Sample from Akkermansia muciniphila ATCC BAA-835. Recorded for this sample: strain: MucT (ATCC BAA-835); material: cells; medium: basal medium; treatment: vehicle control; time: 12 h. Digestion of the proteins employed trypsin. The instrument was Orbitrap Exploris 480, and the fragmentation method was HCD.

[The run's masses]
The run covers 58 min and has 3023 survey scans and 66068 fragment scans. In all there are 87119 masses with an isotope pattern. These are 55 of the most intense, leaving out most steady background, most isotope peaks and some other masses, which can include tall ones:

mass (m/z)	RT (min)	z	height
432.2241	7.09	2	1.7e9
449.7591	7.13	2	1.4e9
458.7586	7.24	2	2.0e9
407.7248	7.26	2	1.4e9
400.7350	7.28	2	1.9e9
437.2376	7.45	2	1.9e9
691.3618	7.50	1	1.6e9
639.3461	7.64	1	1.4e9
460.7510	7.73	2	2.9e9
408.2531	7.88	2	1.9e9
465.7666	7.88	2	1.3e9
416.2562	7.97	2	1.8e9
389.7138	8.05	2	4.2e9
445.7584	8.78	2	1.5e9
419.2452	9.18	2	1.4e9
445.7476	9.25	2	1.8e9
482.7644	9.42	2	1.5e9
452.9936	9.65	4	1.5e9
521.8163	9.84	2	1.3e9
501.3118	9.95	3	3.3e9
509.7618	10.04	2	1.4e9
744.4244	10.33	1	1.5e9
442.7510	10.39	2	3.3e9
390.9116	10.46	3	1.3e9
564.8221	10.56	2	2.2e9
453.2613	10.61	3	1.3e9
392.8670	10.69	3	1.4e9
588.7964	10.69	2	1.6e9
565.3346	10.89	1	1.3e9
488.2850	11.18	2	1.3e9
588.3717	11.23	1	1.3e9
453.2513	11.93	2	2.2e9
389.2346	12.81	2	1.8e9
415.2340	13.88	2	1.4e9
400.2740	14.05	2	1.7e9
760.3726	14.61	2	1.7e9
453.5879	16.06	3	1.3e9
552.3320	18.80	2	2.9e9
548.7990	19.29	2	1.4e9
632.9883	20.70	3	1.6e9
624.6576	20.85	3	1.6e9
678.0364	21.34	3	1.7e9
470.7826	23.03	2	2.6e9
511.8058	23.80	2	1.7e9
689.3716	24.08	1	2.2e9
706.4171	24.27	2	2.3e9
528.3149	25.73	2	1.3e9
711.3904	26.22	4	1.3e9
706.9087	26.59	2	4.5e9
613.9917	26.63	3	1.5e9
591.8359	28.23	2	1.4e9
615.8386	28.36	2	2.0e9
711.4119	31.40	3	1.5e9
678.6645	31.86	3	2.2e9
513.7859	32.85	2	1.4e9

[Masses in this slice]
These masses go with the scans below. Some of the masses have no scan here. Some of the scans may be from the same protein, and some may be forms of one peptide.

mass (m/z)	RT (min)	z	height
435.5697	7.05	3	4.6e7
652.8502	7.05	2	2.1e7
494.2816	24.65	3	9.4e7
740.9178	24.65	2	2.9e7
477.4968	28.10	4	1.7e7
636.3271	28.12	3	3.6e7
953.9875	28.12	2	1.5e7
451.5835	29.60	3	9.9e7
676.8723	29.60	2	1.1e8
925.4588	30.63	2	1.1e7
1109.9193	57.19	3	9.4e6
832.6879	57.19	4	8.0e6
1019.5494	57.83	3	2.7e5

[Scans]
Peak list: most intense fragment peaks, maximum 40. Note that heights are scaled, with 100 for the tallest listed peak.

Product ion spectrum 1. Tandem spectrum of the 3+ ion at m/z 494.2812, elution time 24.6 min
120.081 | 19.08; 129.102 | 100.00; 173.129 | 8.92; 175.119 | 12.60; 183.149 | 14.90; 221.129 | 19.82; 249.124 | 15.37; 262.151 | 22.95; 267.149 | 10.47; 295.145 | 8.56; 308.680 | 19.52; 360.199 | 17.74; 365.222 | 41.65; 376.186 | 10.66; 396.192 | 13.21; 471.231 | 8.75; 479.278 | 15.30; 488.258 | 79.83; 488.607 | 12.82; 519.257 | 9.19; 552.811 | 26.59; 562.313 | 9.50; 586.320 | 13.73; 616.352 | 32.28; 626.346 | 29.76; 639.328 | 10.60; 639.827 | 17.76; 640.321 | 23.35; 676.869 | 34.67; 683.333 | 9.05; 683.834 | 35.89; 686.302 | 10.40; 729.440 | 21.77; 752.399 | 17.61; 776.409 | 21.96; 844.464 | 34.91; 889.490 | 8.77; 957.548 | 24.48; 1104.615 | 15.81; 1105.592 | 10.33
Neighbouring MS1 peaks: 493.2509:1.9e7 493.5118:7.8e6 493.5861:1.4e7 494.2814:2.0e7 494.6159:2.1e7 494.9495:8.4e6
Possible identities: {"KTFFLDLKQNAR": 0.99}
Protein: PUR-alpha/beta/gamma DNA/RNA-binding (Amuc_2038, B2UP77)
Peak labels:
imm F	120.081
y1	175.119
int. TF-CO	221.129
int. TF	249.124
int. FF-CO	267.149
int. FF	295.145
y5++	308.680
y3	360.199
y6++	365.222
int. FLD	376.186
int. TFF	396.192
y4-NH3	471.231
y8++	479.278
y4	488.258
precursor-NH3+++	488.607
y9++	552.811
y5	616.352
y10++	626.346
y11++	676.869
y6	729.440
b6	752.399
y7	844.464
y8	957.548
y9	1104.615

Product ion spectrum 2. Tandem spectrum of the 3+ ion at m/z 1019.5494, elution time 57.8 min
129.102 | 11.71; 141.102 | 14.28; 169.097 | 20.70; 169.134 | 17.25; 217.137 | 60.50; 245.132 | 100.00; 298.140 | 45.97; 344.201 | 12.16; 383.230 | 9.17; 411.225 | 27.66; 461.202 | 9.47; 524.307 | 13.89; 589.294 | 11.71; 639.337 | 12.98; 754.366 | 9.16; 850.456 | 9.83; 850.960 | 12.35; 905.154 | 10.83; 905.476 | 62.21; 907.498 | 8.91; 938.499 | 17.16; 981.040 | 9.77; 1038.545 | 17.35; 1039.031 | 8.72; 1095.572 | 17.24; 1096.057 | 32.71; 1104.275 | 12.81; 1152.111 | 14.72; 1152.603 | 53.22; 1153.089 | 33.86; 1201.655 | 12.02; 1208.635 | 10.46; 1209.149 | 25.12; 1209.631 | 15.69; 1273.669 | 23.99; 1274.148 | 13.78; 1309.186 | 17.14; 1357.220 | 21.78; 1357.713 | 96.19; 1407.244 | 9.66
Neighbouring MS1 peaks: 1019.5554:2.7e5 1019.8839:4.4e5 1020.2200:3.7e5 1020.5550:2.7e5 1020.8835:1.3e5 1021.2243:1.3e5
Possible identities: {"IMVPAEILDDFIAALQDIRETLKQQGE": 0.90}
Protein: PUR-alpha/beta/gamma DNA/RNA-binding (Amuc_2038, B2UP77)
Peak labels:
a2	217.137
b2	245.132
int. PAE	298.140
b3	344.201
int. PAEI	411.225
y4	461.202
int. PAEIL	524.307
y5	589.294
int. PAEILD	639.337
y15++	850.456
y15++ M+1	850.960
y19++	1095.572
y20++	1152.111
y10	1201.655
y21++	1208.635
y24++	1357.220
b12	1357.713

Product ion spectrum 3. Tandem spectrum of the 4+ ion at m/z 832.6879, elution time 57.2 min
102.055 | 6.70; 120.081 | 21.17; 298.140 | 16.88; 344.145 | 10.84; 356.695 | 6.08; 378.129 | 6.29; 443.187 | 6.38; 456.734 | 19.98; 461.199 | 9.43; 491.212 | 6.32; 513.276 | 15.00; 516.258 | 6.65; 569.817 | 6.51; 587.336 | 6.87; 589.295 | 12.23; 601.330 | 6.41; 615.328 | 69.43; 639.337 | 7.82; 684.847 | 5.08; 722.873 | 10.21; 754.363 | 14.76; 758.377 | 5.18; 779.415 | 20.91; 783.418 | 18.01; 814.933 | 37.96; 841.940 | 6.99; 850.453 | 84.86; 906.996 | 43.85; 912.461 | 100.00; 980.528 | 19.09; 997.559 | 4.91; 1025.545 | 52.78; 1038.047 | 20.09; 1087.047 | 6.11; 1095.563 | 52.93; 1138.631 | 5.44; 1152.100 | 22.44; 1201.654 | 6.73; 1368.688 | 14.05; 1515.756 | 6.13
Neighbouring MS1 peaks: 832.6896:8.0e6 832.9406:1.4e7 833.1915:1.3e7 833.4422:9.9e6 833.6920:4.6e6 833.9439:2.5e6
Relative to scan 2, the neutral mass is about 271.10 Da heavier. The peaks in common include that scan's y4, y5, y10, y19++ and y20++.
Possible identities: {"DRIMVPAEILDDFIAALQDIRETLKQQGE": 0.99}
Protein: PUR-alpha/beta/gamma DNA/RNA-binding (Amuc_2038, B2UP77)
Peak labels:
imm E	102.055
imm F	120.081
int. PAE	298.140
int. LDD	344.145
b6++	356.695
int. DDF	378.129
y4-H2O	443.187
b8++	456.734
y4	461.199
int. LDDF	491.212
b9++	513.276
b4	516.258
b10++	569.817
a5	587.336
y5	589.295
y10++	601.330
b5	615.328
int. PAEILD	639.337
b12++	684.847
y12++	722.873
b13++	758.377
y13++	779.415
b7	783.418
y16++	906.996
b8	912.461
y17++	980.528
b9	1025.545
y18++	1038.047
y19-NH3++	1087.047
y19++	1095.563
b10	1138.631
y20++	1152.100
y10	1201.654
b12	1368.688
b13	1515.756

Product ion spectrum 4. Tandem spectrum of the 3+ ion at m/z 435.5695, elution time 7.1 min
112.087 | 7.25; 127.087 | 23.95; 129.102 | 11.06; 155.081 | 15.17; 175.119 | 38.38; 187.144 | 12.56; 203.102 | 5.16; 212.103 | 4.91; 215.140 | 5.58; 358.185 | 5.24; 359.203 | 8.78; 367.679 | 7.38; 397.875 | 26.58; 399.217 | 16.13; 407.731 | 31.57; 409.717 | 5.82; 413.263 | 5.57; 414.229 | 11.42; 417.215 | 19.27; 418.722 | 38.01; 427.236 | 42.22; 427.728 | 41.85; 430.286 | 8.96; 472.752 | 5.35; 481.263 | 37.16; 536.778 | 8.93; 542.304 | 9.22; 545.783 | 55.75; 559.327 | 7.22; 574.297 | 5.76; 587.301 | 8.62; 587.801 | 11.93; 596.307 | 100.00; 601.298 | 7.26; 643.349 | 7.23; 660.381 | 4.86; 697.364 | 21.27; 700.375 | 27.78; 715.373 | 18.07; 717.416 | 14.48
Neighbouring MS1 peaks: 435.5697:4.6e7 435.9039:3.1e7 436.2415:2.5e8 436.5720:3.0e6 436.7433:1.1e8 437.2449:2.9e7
Possible identities: {"ITEKVSSNRDR": 0.99}
Protein: PUR-alpha/beta/gamma DNA/RNA-binding (Amuc_2038, B2UP77)
Peak labels:
imm R-NH3	112.087
y1	175.119
a2	187.144
b2	215.140
int. SNR	358.185
y6++	367.679
y10+++	397.875
y7++	417.215
y8-NH3++	472.752
y8++	481.263
y9-H2O++	536.778
y9++	545.783
y10-H2O++	587.301
y10-H2O++ M+1	587.801
y10++	596.307
Likely interfering peptide: GPGTEVRR, charge 2, m/z 436.24; its peaks: b2 155.081, b3 212.103, y3 430.286, y4 559.327, y5 660.381, b7 697.364

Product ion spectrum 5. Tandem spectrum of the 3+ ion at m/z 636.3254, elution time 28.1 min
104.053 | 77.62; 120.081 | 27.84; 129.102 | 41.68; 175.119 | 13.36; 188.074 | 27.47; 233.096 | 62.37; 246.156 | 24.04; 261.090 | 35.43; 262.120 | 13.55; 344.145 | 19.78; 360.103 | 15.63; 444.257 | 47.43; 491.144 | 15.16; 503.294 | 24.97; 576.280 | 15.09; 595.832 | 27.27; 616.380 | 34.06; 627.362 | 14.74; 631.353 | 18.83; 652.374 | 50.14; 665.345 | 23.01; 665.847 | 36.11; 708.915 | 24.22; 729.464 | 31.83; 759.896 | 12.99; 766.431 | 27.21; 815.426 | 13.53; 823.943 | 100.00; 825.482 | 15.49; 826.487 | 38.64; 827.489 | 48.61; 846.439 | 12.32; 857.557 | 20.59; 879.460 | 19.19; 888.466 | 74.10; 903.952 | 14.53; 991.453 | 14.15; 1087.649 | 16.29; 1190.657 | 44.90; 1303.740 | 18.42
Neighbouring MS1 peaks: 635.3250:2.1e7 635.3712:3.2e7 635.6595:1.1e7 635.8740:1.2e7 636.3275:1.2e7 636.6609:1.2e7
Possible identities: {"MEDDIICTEKIIAERK": 0.99}
Protein: PUR-alpha/beta/gamma DNA/RNA-binding (Amuc_2038, B2UP77)
Peak labels:
imm M	104.053
y1-H2O	129.102
a2	233.096
b2	261.090
int. DDI	344.145
int. EDD	360.103
b4	491.144
y4	503.294
y10++	595.832
y5	616.380
y11++	652.374
y12++	708.915
y6	729.464
y13++	766.431
y14-NH3++	815.426
y14++	823.943
y7	857.557
y15-H2O++	879.460
y15++	888.466
y9	1087.649
y10	1190.657
y11	1303.740

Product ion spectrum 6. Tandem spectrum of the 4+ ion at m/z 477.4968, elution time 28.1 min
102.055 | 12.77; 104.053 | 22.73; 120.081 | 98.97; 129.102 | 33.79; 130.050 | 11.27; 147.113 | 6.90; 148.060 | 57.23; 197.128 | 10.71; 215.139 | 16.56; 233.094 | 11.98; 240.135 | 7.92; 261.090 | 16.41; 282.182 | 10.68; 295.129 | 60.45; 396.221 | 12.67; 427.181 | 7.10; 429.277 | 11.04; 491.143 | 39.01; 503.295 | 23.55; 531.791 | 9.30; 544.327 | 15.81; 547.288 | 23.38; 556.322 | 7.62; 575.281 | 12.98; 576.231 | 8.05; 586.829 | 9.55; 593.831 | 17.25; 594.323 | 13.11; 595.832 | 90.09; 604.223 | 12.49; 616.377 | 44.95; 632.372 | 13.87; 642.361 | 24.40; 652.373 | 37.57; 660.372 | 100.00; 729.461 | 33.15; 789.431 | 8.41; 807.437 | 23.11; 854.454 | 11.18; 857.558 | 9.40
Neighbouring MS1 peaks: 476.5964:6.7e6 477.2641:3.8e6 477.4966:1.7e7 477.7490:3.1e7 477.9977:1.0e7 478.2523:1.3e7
Same neutral mass as scan 5, at another charge and at about the same time. The peaks in common include that scan's b2, b4, y4, y5, y6, y7, y10++ and y11++.
Possible identities: {"MEDDIICTEKIIAERK": 0.99}
Protein: PUR-alpha/beta/gamma DNA/RNA-binding (Amuc_2038, B2UP77)
Peak labels:
imm E	102.055
imm M	104.053
y1-H2O	129.102
y1	147.113
a2	233.094
b2	261.090
y7++	429.277
b4	491.143
y4	503.295
y9++	544.327
a5	576.231
y10-H2O++	586.829
y10++	595.832
b5	604.223
y5	616.377
y11++	652.373
y6	729.461
y7	857.558

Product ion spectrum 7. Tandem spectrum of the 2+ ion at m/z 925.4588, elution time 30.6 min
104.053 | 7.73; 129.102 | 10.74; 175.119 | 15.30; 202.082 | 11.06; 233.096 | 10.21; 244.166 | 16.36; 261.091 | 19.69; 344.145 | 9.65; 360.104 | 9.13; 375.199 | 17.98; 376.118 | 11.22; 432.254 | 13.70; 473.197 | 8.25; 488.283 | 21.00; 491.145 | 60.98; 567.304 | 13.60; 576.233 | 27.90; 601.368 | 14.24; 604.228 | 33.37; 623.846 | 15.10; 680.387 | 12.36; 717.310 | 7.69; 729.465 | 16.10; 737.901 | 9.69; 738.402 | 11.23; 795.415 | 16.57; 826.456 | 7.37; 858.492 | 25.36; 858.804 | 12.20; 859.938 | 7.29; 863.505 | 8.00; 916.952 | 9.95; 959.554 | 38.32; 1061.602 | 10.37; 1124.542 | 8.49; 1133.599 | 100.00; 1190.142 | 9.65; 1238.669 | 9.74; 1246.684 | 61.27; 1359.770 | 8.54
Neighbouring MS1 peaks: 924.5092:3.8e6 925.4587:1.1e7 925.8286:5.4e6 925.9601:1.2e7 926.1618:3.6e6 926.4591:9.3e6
Against scan 5, the neutral mass is about 57.05 Da lighter. Shared peaks include scan 5's b2 and b4. Shifted by that mass, divided by the ion's charge: that scan's y10 to 1133.599 (y9 here), y10++ to 567.304 (y9++ here), y11 to 1246.684 (y10 here), y11++ to 623.846 (y10++ here), y12++ to 680.387 (y11++ here).
Possible identities: {"MEDDIIC[Propionamide]TEKIIAER": 0.90}
Protein: PUR-alpha/beta/gamma DNA/RNA-binding (Amuc_2038, B2UP77)
Peak labels:
imm M	104.053
y1	175.119
a2	233.096
b2	261.091
int. DDI	344.145
int. EDD	360.104
y3	375.199
b3	376.118
y4	488.283
b4	491.145
y9++	567.304
a5	576.233
y5	601.368
b5	604.228
y10++	623.846
y11++	680.387
b6	717.310
y6	729.465
y12++	737.901
y12++ M+1	738.402
y13++	795.415
y14++	859.938
y8	959.554
y9	1133.599
y10	1246.684
y11	1359.770

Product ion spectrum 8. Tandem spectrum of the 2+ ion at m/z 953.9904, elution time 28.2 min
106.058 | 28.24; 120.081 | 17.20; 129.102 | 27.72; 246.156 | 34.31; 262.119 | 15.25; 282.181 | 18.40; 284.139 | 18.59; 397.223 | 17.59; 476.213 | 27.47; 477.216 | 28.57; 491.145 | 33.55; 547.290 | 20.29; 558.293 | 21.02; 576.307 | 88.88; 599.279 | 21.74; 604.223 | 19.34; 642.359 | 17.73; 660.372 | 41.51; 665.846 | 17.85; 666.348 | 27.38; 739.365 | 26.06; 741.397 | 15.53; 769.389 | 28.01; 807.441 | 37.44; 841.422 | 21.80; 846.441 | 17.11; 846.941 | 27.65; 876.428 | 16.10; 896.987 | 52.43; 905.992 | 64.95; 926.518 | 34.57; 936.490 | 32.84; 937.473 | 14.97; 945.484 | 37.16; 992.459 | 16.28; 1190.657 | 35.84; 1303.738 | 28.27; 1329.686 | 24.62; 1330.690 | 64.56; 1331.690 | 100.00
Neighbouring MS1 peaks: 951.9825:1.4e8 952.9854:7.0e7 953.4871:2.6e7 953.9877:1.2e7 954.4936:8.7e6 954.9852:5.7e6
Same neutral mass as scan 5, in a different charge state and at about the same time. Recurring here: scan 5's b4, y10 and y11.
Possible identities: {"MEDDIICTEKIIAERK": 0.60, "none of these": 0.40}
Protein: PUR-alpha/beta/gamma DNA/RNA-binding (Amuc_2038, B2UP77), if the peptide is right
Peak labels:
y1-H2O	129.102
b4	491.145
b5	604.223
precursor-NH3++	945.484
y10	1190.657
y11	1303.738

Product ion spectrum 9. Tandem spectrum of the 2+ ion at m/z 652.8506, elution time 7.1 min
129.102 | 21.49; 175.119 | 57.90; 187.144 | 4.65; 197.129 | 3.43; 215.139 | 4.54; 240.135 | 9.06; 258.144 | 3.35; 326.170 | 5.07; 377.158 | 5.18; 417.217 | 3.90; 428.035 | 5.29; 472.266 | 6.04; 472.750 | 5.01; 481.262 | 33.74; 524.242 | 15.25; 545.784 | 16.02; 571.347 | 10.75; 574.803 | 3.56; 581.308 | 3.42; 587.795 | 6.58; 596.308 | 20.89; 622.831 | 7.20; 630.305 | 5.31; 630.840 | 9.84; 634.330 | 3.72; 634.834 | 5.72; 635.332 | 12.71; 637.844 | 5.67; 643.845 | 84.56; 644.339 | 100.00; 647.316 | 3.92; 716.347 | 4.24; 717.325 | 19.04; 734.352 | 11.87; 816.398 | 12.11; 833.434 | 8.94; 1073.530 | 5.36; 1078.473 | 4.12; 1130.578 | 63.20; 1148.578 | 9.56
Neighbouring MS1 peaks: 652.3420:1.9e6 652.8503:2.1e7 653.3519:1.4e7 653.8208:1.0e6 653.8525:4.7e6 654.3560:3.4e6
Same neutral mass as scan 4, in a different charge state and at about the same time. Shared peaks include that scan's b2, y1, y7++, y8++, y9++ and y10++.
Possible identities: {"ITEKVSSNRDR": 0.99}
Protein: PUR-alpha/beta/gamma DNA/RNA-binding (Amuc_2038, B2UP77)
Peak labels:
y1	175.119
a2	187.144
b2-H2O	197.129
b2	215.139
int. EK-H2O	240.135
int. EK	258.144
b3-H2O	326.170
y7++	417.217
y8-NH3++	472.750
y8++	481.262
y9++	545.784
b5	571.347
y10-NH3++	587.795
y10++	596.308
y5-NH3	630.305
precursor-H2O++	643.845
precursor-NH3++	644.339
y5	647.316
y6-H2O	716.347
y6-NH3	717.325
y6	734.352
y7-NH3	816.398
y7	833.434
y9-NH3	1073.530
b10	1130.578

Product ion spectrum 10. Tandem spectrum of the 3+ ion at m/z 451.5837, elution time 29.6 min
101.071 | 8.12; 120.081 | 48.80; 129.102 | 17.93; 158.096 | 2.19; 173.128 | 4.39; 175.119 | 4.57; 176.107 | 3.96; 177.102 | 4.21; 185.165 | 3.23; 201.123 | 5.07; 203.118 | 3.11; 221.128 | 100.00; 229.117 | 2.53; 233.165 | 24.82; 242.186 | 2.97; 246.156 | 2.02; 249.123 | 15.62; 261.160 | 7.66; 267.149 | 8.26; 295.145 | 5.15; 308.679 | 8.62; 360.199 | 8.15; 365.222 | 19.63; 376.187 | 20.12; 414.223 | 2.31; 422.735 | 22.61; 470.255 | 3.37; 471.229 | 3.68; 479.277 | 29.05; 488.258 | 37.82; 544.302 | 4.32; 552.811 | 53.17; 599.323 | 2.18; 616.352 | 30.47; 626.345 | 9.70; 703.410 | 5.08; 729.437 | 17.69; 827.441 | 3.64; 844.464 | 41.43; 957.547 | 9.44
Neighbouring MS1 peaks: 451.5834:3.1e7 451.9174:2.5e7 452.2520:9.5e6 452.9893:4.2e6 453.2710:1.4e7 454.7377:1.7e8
Compared with scan 1, the neutral mass is about 128.09 Da lighter. The peaks in common include that scan's y5++, y6, y6++, y7, y8, y8++, y9++ and y10++.
Possible identities: {"TFFLDLKQNAR": 0.99}
Protein: PUR-alpha/beta/gamma DNA/RNA-binding (Amuc_2038, B2UP77)
Peak labels:
imm Q	101.071
imm F	120.081
y1	175.119
int. LD-CO	201.123
a2	221.128
int. LD	229.117
int. FL-CO	233.165
int. LK	242.186
y2	246.156
b2	249.123
int. FL	261.160
int. FF-CO	267.149
int. FF	295.145
y5++	308.679
y3	360.199
y6++	365.222
int. FLD	376.187
y7-NH3++	414.223
y7++	422.735
y4-NH3	471.229
y8++	479.277
y4	488.258
y9-NH3++	544.302
y9++	552.811
y5-NH3	599.323
y5	616.352
y10++	626.345
y6	729.437
y7-NH3	827.441
y7	844.464
y8	957.547

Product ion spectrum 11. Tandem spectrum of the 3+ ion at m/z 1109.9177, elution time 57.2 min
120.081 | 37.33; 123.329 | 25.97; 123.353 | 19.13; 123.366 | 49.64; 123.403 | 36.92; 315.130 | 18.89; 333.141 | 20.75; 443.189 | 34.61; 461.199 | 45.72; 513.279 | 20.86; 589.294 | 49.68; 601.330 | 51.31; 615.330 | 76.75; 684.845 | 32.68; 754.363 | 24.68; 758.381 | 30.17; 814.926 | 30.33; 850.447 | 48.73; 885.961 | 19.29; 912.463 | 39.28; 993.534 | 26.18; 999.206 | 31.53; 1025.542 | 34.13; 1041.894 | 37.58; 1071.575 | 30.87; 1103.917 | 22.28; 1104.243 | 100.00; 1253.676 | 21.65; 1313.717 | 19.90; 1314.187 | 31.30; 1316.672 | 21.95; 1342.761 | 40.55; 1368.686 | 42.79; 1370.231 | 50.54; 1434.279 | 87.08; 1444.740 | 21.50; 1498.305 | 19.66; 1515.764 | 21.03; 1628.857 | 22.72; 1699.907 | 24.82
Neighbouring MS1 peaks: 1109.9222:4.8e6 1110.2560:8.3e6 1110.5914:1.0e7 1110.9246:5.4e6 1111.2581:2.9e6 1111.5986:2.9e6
The same neutral mass as scan 3, at another charge and at about the same time. Recurring here: scan 3's b9++, b12, b12++, b13, b13++, y4, y5 and y10++.
Possible identities: {"DRIMVPAEILDDFIAALQDIRETLKQQGE": 0.99}
Protein: PUR-alpha/beta/gamma DNA/RNA-binding (Amuc_2038, B2UP77)
Peak labels:
imm F	120.081
y3-H2O	315.130
y3	333.141
y4-H2O	443.189
y4	461.199
b9++	513.279
y5	589.294
y10++	601.330
b5	615.330
b12++	684.845
b13++	758.381
b14++	814.926
b15++	850.447
b16++	885.961
b8	912.463
b9	1025.542
y28+++	1071.575
precursor-H2O+++	1103.917
precursor-NH3+++	1104.243
b11	1253.676
y11	1316.672
b12	1368.686
b24++	1370.231
b25++	1434.279
y12	1444.740
b26++	1498.305
b13	1515.764
b14	1628.857
y15	1699.907

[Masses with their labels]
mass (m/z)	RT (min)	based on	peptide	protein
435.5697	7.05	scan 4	ITEKVSSNRDR	PUR-alpha/beta/gamma DNA/RNA-binding (B2UP77)
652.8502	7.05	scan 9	ITEKVSSNRDR	PUR-alpha/beta/gamma DNA/RNA-binding (B2UP77)
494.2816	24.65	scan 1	KTFFLDLKQNAR	PUR-alpha/beta/gamma DNA/RNA-binding (B2UP77)
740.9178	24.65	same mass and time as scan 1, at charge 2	KTFFLDLKQNAR	PUR-alpha/beta/gamma DNA/RNA-binding (B2UP77)
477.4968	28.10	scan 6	MEDDIICTEKIIAERK	PUR-alpha/beta/gamma DNA/RNA-binding (B2UP77)
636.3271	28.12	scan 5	MEDDIICTEKIIAERK	PUR-alpha/beta/gamma DNA/RNA-binding (B2UP77)
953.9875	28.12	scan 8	MEDDIICTEKIIAERK (uncertain)	PUR-alpha/beta/gamma DNA/RNA-binding (B2UP77), if the peptide is right
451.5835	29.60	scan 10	TFFLDLKQNAR	PUR-alpha/beta/gamma DNA/RNA-binding (B2UP77)
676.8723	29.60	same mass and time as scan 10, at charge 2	TFFLDLKQNAR	PUR-alpha/beta/gamma DNA/RNA-binding (B2UP77)
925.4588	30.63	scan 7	MEDDIIC[Propionamide]TEKIIAER	PUR-alpha/beta/gamma DNA/RNA-binding (B2UP77)
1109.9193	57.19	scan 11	DRIMVPAEILDDFIAALQDIRETLKQQGE	PUR-alpha/beta/gamma DNA/RNA-binding (B2UP77)
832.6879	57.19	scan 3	DRIMVPAEILDDFIAALQDIRETLKQQGE	PUR-alpha/beta/gamma DNA/RNA-binding (B2UP77)
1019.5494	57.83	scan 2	IMVPAEILDDFIAALQDIRETLKQQGE	PUR-alpha/beta/gamma DNA/RNA-binding (B2UP77)

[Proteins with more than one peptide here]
- Scans 1, 2, 3, 4, 5, 6, 7, 9, 10 and 11: 7 peptides of PUR-alpha/beta/gamma DNA/RNA-binding (Amuc_2038, B2UP77). These scans cover residues 1-27 and 33-70 of its 70 residues. Scan 8 may belong here too.